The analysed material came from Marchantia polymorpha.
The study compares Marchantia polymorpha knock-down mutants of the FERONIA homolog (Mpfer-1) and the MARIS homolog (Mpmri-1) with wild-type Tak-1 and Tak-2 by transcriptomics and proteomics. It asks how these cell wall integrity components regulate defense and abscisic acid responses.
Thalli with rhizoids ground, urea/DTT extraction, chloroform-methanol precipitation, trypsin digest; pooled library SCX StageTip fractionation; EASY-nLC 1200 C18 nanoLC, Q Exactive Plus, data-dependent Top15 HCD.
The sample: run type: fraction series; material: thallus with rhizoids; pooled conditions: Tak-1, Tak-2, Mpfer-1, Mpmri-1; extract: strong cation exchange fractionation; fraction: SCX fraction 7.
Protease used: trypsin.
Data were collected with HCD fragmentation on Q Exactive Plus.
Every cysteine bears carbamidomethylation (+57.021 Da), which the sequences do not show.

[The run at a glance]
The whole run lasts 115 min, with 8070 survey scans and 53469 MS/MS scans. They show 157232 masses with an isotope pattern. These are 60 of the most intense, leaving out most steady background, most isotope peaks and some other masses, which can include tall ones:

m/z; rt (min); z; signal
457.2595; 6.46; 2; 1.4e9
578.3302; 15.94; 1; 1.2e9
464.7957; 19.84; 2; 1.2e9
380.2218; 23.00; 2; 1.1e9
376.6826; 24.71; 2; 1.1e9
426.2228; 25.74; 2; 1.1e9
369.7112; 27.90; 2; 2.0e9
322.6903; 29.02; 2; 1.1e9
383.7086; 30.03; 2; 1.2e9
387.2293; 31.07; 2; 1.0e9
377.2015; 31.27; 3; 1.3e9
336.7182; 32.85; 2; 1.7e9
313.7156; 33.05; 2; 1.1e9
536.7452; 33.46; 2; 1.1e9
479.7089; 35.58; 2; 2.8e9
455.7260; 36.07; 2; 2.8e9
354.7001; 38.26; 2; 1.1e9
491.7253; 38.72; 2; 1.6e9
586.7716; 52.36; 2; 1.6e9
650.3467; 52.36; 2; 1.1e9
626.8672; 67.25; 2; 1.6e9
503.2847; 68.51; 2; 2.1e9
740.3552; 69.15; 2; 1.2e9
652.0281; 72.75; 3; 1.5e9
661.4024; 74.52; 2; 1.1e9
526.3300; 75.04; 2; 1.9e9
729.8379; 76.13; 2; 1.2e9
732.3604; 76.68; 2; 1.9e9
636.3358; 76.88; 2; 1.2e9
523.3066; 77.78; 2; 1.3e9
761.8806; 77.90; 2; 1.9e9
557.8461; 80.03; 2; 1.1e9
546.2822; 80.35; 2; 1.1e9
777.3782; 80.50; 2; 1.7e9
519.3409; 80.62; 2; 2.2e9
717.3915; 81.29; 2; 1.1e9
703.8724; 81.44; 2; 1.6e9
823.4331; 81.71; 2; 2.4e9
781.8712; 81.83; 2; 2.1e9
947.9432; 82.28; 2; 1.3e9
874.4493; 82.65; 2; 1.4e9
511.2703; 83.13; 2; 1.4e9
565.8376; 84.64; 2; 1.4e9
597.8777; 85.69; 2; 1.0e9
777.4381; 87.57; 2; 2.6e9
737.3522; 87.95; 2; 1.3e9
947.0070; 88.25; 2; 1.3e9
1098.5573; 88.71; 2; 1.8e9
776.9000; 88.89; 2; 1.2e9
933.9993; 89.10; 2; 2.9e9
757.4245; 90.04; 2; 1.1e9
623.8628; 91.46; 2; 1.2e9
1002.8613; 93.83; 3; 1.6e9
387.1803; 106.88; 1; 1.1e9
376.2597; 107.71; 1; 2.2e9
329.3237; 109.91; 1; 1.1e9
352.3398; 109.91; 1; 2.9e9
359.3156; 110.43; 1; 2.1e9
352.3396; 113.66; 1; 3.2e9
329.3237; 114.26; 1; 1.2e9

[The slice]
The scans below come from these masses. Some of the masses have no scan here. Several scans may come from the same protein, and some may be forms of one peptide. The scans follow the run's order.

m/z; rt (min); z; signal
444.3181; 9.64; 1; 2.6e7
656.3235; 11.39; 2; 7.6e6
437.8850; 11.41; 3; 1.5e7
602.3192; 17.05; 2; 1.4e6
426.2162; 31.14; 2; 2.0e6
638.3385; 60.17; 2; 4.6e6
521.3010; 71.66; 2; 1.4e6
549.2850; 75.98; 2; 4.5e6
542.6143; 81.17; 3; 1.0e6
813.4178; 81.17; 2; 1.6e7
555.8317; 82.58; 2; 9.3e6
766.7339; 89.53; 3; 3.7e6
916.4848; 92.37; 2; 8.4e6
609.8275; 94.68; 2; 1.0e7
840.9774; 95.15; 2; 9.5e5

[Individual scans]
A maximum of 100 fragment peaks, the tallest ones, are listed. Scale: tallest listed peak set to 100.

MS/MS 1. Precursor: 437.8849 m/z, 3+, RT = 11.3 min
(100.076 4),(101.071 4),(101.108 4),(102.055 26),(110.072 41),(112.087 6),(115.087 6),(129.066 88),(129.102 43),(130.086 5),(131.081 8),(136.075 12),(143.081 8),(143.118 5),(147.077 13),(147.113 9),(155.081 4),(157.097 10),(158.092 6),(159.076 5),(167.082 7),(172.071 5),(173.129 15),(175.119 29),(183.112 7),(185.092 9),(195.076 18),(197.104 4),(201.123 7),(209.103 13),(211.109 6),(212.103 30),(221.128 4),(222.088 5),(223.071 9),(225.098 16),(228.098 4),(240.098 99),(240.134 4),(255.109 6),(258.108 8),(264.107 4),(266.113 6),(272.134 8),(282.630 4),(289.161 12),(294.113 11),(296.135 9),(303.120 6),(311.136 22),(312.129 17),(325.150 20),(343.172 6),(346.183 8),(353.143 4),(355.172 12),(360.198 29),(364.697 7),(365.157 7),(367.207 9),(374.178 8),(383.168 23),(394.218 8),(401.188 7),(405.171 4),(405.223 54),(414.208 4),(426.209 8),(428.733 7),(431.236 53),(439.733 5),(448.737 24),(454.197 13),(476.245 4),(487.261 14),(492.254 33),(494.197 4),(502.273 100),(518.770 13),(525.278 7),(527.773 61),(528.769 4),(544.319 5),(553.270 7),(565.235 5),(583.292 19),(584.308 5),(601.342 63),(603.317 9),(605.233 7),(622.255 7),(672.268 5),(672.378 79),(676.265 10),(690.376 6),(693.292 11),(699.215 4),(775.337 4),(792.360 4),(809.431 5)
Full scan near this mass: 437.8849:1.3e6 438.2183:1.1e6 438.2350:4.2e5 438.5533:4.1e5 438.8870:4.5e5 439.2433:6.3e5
Ions assigned: y(1) = 175.119, y(2) = 289.161, y(3) = 360.198, y(4) = 431.236, y(5) = 502.273, y(6) = 601.342, y(7) = 672.378, y(8) = 809.431, y(8)²⁺ = 405.223, y(9)²⁺ = 448.737, y(10)²⁺ = 492.254, y(11)²⁺ = 527.773, b(2) = 258.108, y(1)-NH3 = 158.092, y(2)-NH3 = 272.134, y(3)-NH3 = 343.172, y(4)-NH3 = 414.208, y(9)-H2O²⁺ = 439.733, y(11)-H2O²⁺ = 518.770, y(12)-NH3²⁺ = 583.292, b(2)-H2O = 240.098, b(3)-H2O = 311.136, b(6)-H2O = 622.255, b(7)-H2O = 693.292, b(8)-H2O = 792.360, a(1) = 102.055, internal-AA-CO = 115.087, internal-AS-CO = 131.081, internal-AA = 143.081, internal-AS = 159.076, internal-SH-CO = 197.104, internal-HA = 209.103, internal-SH = 225.098, internal-SHA = 296.135, internal-SSH = 312.129, internal-ASSH = 383.168, imm Q = 101.071, imm H = 110.072, imm R-NH3 = 112.087
Assignment: EQASSHAVAAANR
Reliability: almost certain
Not ruled out: n/a
Protein: Translation initiation factor eIF2B subunit beta (AXG93_2528s1590, A0A176WQH8)

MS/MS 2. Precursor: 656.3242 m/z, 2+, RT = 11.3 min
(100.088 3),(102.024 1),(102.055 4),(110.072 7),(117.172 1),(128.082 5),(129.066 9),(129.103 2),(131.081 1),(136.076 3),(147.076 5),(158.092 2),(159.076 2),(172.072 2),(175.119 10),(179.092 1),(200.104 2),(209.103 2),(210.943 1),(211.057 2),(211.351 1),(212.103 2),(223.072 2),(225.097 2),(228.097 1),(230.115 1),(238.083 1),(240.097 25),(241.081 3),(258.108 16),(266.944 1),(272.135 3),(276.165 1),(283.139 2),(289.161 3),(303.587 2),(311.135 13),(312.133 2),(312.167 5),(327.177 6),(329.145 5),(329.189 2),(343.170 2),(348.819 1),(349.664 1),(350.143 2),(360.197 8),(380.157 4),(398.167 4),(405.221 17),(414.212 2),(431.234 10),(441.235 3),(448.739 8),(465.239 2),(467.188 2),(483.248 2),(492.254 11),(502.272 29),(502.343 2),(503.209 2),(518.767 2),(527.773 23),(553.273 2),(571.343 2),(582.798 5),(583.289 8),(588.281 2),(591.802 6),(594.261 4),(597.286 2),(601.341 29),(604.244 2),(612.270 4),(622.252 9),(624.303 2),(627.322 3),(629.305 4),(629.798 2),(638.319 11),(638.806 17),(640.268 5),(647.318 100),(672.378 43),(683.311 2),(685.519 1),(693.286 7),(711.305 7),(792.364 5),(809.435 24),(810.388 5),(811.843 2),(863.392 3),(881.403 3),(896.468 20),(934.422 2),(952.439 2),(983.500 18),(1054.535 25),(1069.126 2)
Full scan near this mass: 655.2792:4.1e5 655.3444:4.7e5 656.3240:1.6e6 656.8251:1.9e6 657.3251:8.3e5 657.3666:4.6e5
The same neutral mass as scan 1, at another charge and at about the same time. Shared peaks include scan 1's y(5), y(6), y(7), y(8), y(8)²⁺, y(9)²⁺, y(10)²⁺ and y(11)²⁺.
Ions assigned: y(1) = 175.119, y(2) = 289.161, y(3) = 360.197, y(4) = 431.234, y(5) = 502.272, y(6) = 601.341, y(7) = 672.378, y(8) = 809.435, y(8)²⁺ = 405.221, y(9) = 896.468, y(9)²⁺ = 448.739, y(10) = 983.500, y(10)²⁺ = 492.254, y(11) = 1054.535, y(11)²⁺ = 527.773, y(12)²⁺ = 591.802, b(2) = 258.108, b(3) = 329.145, b(5) = 503.209, b(6) = 640.268, b(7) = 711.305, b(9) = 881.403, b(10) = 952.439, y(1)-NH3 = 158.092, y(2)-NH3 = 272.135, y(3)-NH3 = 343.170, y(4)-NH3 = 414.212, y(10)-H2O²⁺ = 483.248, y(11)-H2O²⁺ = 518.767, y(12)-H2O²⁺ = 582.798, y(12)-NH3²⁺ = 583.289, b(2)-H2O = 240.097, b(2)-NH3 = 241.081, b(3)-H2O = 311.135, b(4)-H2O = 398.167, b(6)-H2O = 622.252, b(8)-H2O = 792.364, b(9)-H2O = 863.392, a(1) = 102.055, a(2) = 230.115, a(6) = 612.270, a(7) = 683.311, parent-H2O²⁺ = 647.318, internal-AS-CO = 131.081, internal-AS = 159.076, internal-QA = 200.104, internal-HA = 209.103, internal-SH = 225.097, imm H = 110.072
Assignment: EQASSHAVAAANR
Reliability: almost certain
Not ruled out: n/a
Protein: Translation initiation factor eIF2B subunit beta (AXG93_2528s1590, A0A176WQH8)

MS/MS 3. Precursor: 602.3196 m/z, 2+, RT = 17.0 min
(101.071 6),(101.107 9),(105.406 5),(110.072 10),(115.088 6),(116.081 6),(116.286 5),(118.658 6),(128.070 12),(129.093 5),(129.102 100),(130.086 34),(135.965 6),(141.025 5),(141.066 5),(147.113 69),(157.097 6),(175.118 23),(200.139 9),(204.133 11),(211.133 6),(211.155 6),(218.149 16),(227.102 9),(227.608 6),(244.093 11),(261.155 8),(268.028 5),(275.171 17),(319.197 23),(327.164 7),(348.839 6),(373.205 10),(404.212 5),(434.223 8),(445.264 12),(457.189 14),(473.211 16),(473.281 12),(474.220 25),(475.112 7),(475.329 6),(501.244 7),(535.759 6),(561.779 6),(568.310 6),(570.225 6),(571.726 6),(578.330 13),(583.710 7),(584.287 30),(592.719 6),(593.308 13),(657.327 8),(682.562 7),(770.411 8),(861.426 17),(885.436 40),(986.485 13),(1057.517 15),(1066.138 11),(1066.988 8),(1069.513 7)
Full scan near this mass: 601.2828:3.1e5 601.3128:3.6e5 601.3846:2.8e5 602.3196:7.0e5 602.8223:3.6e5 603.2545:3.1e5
Ions assigned: y(1) = 147.113, y(2) = 218.149, y(3) = 319.197, y(4) = 434.223, b(6) = 657.327, b(7) = 770.411, b(8) = 885.436, b(9) = 986.485, b(10) = 1057.517, y(1)-H2O = 129.102, y(1)-NH3 = 130.086, y(2)-H2O = 200.139, parent-H2O²⁺ = 593.308, imm Q = 101.071, imm K = 101.107
Assignment: RQVEGSLDTAK
Reliability: almost certain
Not ruled out: n/a
Protein: Translation initiation factor eIF2B subunit beta (AXG93_2528s1590, A0A176WQH8)

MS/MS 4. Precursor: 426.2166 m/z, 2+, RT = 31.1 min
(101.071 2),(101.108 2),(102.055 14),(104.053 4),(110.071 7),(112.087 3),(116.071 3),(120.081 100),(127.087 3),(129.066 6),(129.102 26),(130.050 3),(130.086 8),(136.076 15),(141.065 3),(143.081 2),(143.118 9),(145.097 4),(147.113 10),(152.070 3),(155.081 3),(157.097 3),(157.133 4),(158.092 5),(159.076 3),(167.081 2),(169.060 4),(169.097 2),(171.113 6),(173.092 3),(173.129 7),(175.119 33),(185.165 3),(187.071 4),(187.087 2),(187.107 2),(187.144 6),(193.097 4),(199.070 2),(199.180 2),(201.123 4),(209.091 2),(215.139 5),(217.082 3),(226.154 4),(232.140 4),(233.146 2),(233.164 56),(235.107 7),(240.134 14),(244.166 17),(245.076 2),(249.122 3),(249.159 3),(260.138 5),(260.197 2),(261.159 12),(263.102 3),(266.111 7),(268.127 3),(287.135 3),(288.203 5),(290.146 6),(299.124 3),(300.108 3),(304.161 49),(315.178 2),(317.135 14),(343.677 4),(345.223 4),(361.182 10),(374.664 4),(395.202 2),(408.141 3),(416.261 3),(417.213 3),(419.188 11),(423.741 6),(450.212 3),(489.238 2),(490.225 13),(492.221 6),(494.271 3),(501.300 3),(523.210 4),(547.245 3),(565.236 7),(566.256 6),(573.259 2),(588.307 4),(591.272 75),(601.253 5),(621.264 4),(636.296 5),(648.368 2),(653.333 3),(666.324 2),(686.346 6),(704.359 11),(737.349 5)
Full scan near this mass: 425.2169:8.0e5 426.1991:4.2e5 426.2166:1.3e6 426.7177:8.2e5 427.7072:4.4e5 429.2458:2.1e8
Ions assigned: y(1) = 175.119, y(2) = 304.161, y(3) = 419.188, y(4) = 490.225, y(5) = 591.272, y(6) = 704.359, b(2) = 261.159, y(1)-NH3 = 158.092, y(2)-NH3 = 287.135, y(5)-H2O = 573.259, y(6)-H2O = 686.346, y(6)-H2O²⁺ = 343.677, a(2) = 233.164, parent-H2O²⁺ = 417.213, internal-TA-CO = 145.097, internal-TA-H2O = 155.081, internal-AD-CO = 159.076, internal-TA = 173.092, internal-AD = 187.071, internal-LT-CO = 187.144, internal-LT = 215.139, internal-DE-CO = 217.082, internal-DE = 245.076, imm E = 102.055, imm R-NH3 = 112.087, imm F = 120.081
Assignment: FLTADER
Reliability: almost certain
Not ruled out: n/a
Protein: Major facilitator superfamily (MFS) profile domain-containing protein (MARPO_0077s0040, A0A2R6WLK7)

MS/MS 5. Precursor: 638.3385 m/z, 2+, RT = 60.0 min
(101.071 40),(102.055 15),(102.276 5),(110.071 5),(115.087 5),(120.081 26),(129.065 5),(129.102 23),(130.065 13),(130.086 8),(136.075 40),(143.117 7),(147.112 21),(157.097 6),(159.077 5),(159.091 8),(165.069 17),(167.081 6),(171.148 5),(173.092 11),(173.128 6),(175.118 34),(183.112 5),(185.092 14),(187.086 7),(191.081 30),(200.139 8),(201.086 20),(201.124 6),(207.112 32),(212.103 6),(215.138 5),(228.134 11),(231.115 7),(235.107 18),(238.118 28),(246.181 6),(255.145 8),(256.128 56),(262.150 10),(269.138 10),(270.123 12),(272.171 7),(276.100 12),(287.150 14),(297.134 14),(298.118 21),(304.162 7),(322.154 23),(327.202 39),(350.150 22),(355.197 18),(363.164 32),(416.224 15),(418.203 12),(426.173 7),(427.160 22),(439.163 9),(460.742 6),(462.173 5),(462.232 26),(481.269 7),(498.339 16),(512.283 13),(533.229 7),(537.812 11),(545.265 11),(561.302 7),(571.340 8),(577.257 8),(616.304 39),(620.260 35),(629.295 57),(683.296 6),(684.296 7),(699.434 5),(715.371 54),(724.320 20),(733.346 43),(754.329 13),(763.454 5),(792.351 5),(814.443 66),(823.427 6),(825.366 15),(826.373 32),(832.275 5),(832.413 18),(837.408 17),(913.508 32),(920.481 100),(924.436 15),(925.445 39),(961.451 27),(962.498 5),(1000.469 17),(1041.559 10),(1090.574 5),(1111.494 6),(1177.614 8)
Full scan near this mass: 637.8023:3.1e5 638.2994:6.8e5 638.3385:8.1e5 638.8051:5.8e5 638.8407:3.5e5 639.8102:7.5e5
Ions assigned: y(1) = 175.118, y(2) = 272.171, y(4) = 416.224, y(5) = 545.265, y(6) = 616.304, y(7) = 715.371, y(8) = 814.443, y(9) = 913.508, y(10) = 1041.559, b(2) = 235.107, b(3) = 363.164, b(4) = 462.232, b(5) = 561.302, y(2)-NH3 = 255.145, y(10)-H2O²⁺ = 512.283, a(2) = 207.112, internal-QVV = 327.202, imm Q = 101.071, imm E = 102.055, imm F = 120.081
Assignment: SFQVVVAEGSPR
Reliability: almost certain
Not ruled out: n/a
Protein: Translation initiation factor eIF2B subunit beta (AXG93_2528s1590, A0A176WQH8)
Looks chimeric with: QWEVLSDNER (2+, m/z 638.30): y(2) = 304.162, y(3) = 418.203, y(4) = 533.229, y(5) = 620.260, y(6) = 733.346, y(7) = 832.413, y(8) = 961.451

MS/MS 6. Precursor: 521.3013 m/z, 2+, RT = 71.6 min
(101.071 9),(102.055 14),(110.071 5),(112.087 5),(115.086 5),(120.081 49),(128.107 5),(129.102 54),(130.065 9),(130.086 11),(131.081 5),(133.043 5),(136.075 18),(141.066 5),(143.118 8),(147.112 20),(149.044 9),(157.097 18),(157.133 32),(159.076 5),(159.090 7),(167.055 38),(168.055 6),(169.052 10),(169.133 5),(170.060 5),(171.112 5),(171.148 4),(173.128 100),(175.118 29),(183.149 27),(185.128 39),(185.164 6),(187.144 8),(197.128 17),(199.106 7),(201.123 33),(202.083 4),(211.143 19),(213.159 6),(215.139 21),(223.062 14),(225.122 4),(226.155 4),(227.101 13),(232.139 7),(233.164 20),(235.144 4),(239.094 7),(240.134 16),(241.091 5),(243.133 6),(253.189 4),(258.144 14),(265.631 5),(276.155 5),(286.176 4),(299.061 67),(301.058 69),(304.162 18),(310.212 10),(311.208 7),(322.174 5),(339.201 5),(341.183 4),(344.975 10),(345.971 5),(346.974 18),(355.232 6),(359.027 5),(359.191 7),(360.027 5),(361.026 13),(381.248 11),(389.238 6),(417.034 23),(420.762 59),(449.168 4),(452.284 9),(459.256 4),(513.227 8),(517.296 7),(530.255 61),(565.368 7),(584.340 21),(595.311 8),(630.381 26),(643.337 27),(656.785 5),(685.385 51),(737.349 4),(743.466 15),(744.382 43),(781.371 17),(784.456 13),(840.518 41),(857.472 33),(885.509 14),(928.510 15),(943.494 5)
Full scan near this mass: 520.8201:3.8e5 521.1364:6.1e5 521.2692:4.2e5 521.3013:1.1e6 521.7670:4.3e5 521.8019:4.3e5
Ions assigned: y(1) = 175.118, y(2) = 304.162, y(4) = 530.255, y(4)²⁺ = 265.631, y(5) = 643.337, y(5)²⁺ = 322.174, y(6) = 744.382, y(7) = 857.472, y(8) = 928.510, b(2) = 185.128, y(4)-NH3 = 513.227, b(4)-H2O = 381.248, a(2) = 157.133, internal-ALT = 286.176, imm E = 102.055, imm R-NH3 = 112.087
Assignment: LALTLPEER
Reliability: almost certain
Not ruled out: n/a
Protein: Uncharacterized protein (AXG93_4361s1050, A0A176WN90)

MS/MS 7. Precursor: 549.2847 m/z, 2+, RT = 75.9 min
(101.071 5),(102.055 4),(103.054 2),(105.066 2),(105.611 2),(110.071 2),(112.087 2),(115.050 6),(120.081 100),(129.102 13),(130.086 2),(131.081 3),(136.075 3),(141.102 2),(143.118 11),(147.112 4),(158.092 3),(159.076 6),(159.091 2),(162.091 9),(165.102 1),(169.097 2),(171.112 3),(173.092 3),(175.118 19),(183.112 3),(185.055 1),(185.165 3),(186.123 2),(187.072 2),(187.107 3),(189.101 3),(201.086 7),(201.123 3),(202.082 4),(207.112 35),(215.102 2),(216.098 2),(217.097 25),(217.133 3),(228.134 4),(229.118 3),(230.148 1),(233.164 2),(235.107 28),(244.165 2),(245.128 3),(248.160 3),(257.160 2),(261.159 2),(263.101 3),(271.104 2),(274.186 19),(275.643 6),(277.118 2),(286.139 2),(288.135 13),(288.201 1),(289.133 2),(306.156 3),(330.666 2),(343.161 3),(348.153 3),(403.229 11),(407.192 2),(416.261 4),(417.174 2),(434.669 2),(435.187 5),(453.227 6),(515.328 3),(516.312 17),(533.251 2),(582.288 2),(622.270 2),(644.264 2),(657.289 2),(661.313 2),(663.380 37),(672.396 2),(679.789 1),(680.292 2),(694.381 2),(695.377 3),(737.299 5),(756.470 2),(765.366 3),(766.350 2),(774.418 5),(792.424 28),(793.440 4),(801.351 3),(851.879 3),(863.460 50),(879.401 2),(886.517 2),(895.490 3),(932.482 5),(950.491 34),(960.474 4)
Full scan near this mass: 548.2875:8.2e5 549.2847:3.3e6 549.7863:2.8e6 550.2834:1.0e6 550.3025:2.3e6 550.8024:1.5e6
Ions assigned: y(1) = 175.118, y(2) = 274.186, y(3) = 403.229, y(4) = 516.312, y(5) = 663.380, y(6) = 792.424, y(7) = 863.460, y(8) = 950.491, b(2) = 235.107, b(4) = 435.187, y(1)-NH3 = 158.092, y(2)-NH3 = 257.160, y(6)-H2O = 774.418, y(8)-H2O = 932.482, b(2)-H2O = 217.097, b(3)-H2O = 288.135, b(4)-H2O = 417.174, a(2) = 207.112, a(4) = 407.192, internal-SA-CO = 131.081, internal-SA = 159.076, internal-AE-CO = 173.092, internal-AE = 201.086, internal-EV-CO = 201.123, internal-EV = 229.118, internal-FI-CO = 233.164, internal-FI = 261.159, internal-EF = 277.118, internal-AEF = 348.153, imm E = 102.055, imm R-NH3 = 112.087, imm F = 120.081
Assignment: FSAEFIEVR
Reliability: almost certain
Not ruled out: n/a
Protein: PX domain-containing protein (AXG93_2145s1210, A0A176W022)

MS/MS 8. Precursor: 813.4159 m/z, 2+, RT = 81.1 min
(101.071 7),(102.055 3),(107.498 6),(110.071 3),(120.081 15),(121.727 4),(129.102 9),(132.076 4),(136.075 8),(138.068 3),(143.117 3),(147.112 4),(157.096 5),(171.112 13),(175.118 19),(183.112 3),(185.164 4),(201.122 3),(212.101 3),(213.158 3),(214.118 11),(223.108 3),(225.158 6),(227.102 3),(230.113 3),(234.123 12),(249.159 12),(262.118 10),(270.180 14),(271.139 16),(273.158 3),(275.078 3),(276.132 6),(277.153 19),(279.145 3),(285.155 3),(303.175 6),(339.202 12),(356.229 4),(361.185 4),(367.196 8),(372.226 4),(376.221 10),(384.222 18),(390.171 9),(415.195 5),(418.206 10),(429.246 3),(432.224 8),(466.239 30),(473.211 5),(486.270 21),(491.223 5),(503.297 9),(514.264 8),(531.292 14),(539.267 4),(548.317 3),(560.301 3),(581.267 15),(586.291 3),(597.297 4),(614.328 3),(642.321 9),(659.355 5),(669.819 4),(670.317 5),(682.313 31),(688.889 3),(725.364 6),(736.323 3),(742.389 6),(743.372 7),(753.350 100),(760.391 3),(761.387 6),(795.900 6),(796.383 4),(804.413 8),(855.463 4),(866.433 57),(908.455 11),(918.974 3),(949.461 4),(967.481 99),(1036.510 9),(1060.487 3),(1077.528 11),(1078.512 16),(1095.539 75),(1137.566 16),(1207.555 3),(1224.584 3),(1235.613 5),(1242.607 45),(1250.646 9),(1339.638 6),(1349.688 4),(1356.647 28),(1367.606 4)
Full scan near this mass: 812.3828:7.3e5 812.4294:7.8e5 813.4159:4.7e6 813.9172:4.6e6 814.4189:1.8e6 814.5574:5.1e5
Ions assigned: y(1) = 175.118, y(2) = 303.175, y(3) = 466.239, y(4) = 581.267, y(5) = 682.313, y(6) = 753.350, y(7) = 866.433, y(8) = 967.481, y(9) = 1095.539, y(10) = 1242.607, y(11) = 1356.647, b(2) = 171.112, b(3) = 270.180, b(4) = 384.222, b(5) = 531.292, b(6) = 659.355, b(7) = 760.391, y(6)-NH3 = 736.323, y(9)-H2O = 1077.528, y(9)-NH3 = 1078.512, y(9)-H2O²⁺ = 539.267, y(11)-H2O²⁺ = 669.819, y(11)-NH3²⁺ = 670.317, b(4)-NH3 = 367.196, b(5)-NH3 = 514.264, b(6)-NH3 = 642.321, b(7)-H2O = 742.389, b(7)-NH3 = 743.372, b(8)-H2O = 855.463, a(2) = 143.117, a(4) = 356.229, a(5) = 503.297, parent-H2O²⁺ = 804.413, internal-GV-CO = 129.102, internal-GV = 157.096, internal-QT-H2O = 212.101, internal-VN = 214.118, internal-QT = 230.113, internal-NF-CO = 234.123, internal-NF = 262.118, internal-GVN = 271.139, internal-FQ = 276.132, internal-VNF = 361.185, internal-GVNF = 418.206, internal-NFQT = 491.223, imm Q = 101.071, imm F = 120.081, imm Y = 136.075
Assignment: LGVNFQTIATDYQR
Reliability: almost certain
Not ruled out: n/a
Protein: Proteasome subunit beta (AXG93_3873s1110, A0A176VJG1)
Looks chimeric with: IYVLTQFNSASLNR (2+, m/z 813.44): b(2) = 277.153, b(3) = 376.221, y(7) = 761.387, y(8) = 908.455, y(9) = 1036.510, y(10) = 1137.566, y(11) = 1250.646

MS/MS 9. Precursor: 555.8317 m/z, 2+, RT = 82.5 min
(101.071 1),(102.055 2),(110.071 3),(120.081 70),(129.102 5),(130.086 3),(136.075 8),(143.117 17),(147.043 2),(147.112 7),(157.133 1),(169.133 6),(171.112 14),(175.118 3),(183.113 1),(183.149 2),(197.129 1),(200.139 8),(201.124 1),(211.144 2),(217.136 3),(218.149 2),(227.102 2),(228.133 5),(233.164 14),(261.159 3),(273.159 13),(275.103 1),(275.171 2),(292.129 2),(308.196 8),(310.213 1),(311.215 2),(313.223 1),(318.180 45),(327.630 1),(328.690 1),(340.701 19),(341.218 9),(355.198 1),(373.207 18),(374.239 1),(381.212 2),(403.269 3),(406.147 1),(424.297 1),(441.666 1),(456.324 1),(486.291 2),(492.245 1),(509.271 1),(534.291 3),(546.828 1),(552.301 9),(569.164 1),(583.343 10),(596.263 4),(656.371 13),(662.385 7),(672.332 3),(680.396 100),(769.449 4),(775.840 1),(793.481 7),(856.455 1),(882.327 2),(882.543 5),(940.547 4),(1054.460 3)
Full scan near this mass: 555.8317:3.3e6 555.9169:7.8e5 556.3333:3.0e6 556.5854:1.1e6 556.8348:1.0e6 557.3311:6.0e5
Ions assigned: y(1) = 147.112, y(3) = 373.207, y(4) = 486.291, y(5) = 583.343, y(6) = 680.396, y(6)²⁺ = 340.701, y(7) = 793.481, y(8) = 940.547, b(2) = 171.112, b(3) = 318.180, y(1)-H2O = 129.102, y(1)-NH3 = 130.086, y(3)-H2O = 355.198, y(6)-H2O = 662.385, a(2) = 143.117, parent-H2O²⁺ = 546.828, internal-IP-CO = 183.149, internal-IP = 211.144, internal-PE = 227.102, internal-LF-CO = 233.164, internal-LF = 261.159, internal-IPP = 308.196, internal-LFI = 374.239, internal-PPLPE = 534.291, imm E = 102.055, imm F = 120.081
Assignment: GLFIPPLPEK
Reliability: almost certain
Not ruled out: n/a
Protein: PX domain-containing protein (AXG93_2145s1210, A0A176W022)

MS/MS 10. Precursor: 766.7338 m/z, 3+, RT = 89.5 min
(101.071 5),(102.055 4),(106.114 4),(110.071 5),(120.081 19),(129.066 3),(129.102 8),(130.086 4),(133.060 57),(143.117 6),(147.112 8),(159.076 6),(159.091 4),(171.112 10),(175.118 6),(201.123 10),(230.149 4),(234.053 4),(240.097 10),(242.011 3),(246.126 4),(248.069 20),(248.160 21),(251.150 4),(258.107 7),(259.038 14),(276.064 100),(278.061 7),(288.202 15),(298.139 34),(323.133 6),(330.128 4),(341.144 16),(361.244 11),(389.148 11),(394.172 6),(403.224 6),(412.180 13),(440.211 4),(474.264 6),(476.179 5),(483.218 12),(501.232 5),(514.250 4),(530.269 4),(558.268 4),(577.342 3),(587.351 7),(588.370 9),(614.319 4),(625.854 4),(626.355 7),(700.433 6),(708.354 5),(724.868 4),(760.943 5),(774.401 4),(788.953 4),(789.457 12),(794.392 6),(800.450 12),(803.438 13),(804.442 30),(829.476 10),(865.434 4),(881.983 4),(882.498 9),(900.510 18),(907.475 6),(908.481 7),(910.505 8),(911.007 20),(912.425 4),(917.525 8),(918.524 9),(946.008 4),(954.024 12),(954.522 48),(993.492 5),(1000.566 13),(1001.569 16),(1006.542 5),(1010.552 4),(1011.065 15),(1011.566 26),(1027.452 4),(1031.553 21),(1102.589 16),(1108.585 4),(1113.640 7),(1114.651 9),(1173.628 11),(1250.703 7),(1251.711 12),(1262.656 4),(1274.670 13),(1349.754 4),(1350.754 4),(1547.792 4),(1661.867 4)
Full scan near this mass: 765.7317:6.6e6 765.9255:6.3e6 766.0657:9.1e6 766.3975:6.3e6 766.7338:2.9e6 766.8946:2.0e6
Ions assigned: y(1) = 147.112, y(2) = 248.160, y(3) = 361.244, y(5) = 588.370, y(7) = 800.450, y(9) = 1000.566, y(10) = 1113.640, y(11) = 1250.703, y(11)²⁺ = 625.854, y(15)²⁺ = 788.953, y(17)²⁺ = 910.505, y(18)²⁺ = 954.024, y(19)²⁺ = 1010.552, b(2) = 276.064, b(3) = 389.148, b(4) = 476.179, y(1)-H2O = 129.102, y(1)-NH3 = 130.086, y(2)-H2O = 230.149, a(2) = 248.069, internal-PDQ = 341.144, internal-PDQV = 440.211, imm Q = 101.071, imm H = 110.071, imm W = 159.091, y(11)²⁺ 13C = 626.355, y(15)²⁺ 13C = 789.457, y(17)²⁺ 13C = 911.007, y(18)²⁺ 13C = 954.522, y(9) 13C = 1001.569, y(10) 13C = 1114.651, y(11) 13C = 1251.711
Assignment: DCISGWGGIVHIVTPDQVITK via the M+3 peak
Reliability: almost certain
Not ruled out: n/a
Protein: Proteasome subunit beta (AXG93_3873s1110, A0A176VJG1)

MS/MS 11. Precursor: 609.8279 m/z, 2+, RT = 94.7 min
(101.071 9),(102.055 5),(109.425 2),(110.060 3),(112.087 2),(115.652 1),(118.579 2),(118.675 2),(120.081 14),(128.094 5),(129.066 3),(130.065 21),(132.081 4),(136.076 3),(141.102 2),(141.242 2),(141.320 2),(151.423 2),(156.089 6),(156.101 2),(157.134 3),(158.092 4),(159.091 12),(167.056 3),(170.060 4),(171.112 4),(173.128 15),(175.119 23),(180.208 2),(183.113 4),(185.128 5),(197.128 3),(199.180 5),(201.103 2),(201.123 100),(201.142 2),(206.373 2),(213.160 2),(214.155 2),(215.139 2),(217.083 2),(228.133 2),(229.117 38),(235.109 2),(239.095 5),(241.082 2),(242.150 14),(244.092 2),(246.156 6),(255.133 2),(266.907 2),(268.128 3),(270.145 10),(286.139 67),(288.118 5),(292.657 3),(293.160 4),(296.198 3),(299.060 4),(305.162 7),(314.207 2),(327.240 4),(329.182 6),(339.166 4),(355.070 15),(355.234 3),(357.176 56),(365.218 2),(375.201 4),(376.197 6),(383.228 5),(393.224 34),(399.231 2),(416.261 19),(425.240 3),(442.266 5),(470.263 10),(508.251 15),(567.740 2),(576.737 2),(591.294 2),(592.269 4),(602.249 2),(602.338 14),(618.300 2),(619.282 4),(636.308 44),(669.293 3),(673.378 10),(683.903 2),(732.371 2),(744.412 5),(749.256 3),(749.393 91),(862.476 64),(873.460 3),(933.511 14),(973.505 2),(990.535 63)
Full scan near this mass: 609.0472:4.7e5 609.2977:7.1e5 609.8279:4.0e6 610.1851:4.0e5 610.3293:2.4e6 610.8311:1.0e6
Ions assigned: y(1) = 175.119, y(2) = 246.156, y(3) = 393.224, y(4) = 508.251, y(5) = 636.308, y(6) = 749.393, y(6)²⁺ = 375.201, y(7) = 862.476, y(8) = 933.511, y(9) = 990.535, b(2) = 229.117, b(3) = 286.139, b(4) = 357.176, b(5) = 470.263, b(9) = 973.505, y(1)-NH3 = 158.092, y(3)-NH3 = 376.197, y(5)-H2O = 618.300, y(5)-NH3 = 619.282, y(6)-NH3 = 732.371, b(3)-H2O = 268.128, b(4)-H2O = 339.166, a(2) = 201.123, a(4) = 329.182, a(5) = 442.266, internal-GA = 129.066, internal-AI-CO = 157.134, internal-LG = 171.112, internal-AI = 185.128, internal-LQ-CO = 214.155, internal-LQ = 242.150, internal-QD = 244.092, internal-ILQ = 355.234, imm Q = 101.071, imm R-NH3 = 112.087, imm F = 120.081
Assignment: DLGAILQDFAR
Reliability: almost certain
Not ruled out: n/a
Protein: PX domain-containing protein (AXG93_2145s1210, A0A176W022)

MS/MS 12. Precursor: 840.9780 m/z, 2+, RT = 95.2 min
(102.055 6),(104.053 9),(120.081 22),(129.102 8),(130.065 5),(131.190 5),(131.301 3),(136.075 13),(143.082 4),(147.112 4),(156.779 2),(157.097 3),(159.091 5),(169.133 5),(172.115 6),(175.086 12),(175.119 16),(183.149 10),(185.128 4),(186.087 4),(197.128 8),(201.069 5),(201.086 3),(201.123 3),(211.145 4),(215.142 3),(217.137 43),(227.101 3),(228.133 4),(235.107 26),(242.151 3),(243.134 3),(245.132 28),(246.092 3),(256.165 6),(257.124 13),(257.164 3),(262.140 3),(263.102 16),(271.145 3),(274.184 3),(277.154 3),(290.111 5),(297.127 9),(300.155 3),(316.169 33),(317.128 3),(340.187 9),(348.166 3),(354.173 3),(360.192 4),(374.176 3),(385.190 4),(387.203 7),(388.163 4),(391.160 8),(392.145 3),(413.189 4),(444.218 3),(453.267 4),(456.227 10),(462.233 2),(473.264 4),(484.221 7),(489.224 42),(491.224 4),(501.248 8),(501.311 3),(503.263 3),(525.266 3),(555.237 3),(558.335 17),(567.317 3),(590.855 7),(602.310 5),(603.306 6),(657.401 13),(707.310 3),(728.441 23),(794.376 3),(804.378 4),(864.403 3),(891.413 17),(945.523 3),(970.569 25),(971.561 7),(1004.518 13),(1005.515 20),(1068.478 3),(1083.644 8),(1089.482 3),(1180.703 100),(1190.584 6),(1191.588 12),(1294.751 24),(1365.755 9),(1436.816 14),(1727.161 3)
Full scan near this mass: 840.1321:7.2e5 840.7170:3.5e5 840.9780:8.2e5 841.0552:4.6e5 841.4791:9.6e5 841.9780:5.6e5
Ions assigned: y(1) = 175.119, y(2) = 274.184, y(4) = 501.311, y(5) = 558.335, y(6) = 657.401, y(7) = 728.441, y(9) = 970.569, y(10) = 1083.644, y(11) = 1180.703, y(11)²⁺ = 590.855, y(12) = 1294.751, y(14) = 1436.816, b(2) = 245.132, b(3) = 316.169, b(4) = 387.203, b(5) = 501.248, y(2)-NH3 = 257.164, b(5)-NH3 = 484.221, a(2) = 217.137, internal-VG-CO = 129.102, internal-AA = 143.082, internal-VG = 157.097, internal-PI-CO = 183.149, internal-IA = 185.128, internal-AN = 186.087, internal-PI = 211.145, internal-NI = 228.133, internal-IE = 243.134, internal-IAA = 256.165, internal-AAN = 257.124, internal-PIE = 340.187, internal-PIEL = 453.267, imm E = 102.055, imm M = 104.053
Assignment: MIAANPIELAVGNIVR
Reliability: almost certain
Not ruled out: n/a
Protein: Translation initiation factor eIF2B subunit beta (AXG93_2528s1590, A0A176WQH8)

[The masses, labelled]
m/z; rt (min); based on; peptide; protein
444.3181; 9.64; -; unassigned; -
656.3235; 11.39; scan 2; EQASSHAVAAANR; Translation initiation factor eIF2B subunit beta (A0A176WQH8)
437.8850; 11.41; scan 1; EQASSHAVAAANR; Translation initiation factor eIF2B subunit beta (A0A176WQH8)
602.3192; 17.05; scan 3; RQVEGSLDTAK; Translation initiation factor eIF2B subunit beta (A0A176WQH8)
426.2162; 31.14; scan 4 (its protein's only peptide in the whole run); FLTADER; Major facilitator superfamily (MFS) profile domain-containing protein (A0A2R6WLK7) (rests on one peptide)
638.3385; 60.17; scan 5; SFQVVVAEGSPR; Translation initiation factor eIF2B subunit beta (A0A176WQH8)
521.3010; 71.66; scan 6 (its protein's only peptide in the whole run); LALTLPEER; Uncharacterized protein (A0A176WN90) (rests on one peptide)
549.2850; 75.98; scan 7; FSAEFIEVR; PX domain-containing protein (A0A176W022)
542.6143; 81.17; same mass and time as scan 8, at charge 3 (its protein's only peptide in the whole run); LGVNFQTIATDYQR; Proteasome subunit beta (A0A176VJG1) (rests on one peptide)
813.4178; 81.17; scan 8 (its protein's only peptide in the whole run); LGVNFQTIATDYQR; Proteasome subunit beta (A0A176VJG1) (rests on one peptide)
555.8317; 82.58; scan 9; GLFIPPLPEK; PX domain-containing protein (A0A176W022)
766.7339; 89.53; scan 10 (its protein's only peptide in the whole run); DCISGWGGIVHIVTPDQVITK via the M+3 peak; Proteasome subunit beta (A0A176VJG1) (rests on one peptide)
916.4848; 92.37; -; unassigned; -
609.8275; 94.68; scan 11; DLGAILQDFAR; PX domain-containing protein (A0A176W022)
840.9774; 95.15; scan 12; MIAANPIELAVGNIVR; Translation initiation factor eIF2B subunit beta (A0A176WQH8)

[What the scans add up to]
- Scans 1, 2, 3, 5 and 12: 4 peptides of Translation initiation factor eIF2B subunit beta (AXG93_2528s1590, A0A176WQH8). These scans cover residues 291-301, 336-351, 388-400 and 467-478 of its 641 residues.
- Scans 7, 9 and 11: 3 peptides of PX domain-containing protein (AXG93_2145s1210, A0A176W022). These scans cover residues 91-100, 108-116 and 394-404 of its 439 residues.
- Scans 8 and 10: 2 peptides of Proteasome subunit beta (AXG93_3873s1110, A0A176VJG1). These scans cover residues 28-41 and 177-197 of its 204 residues.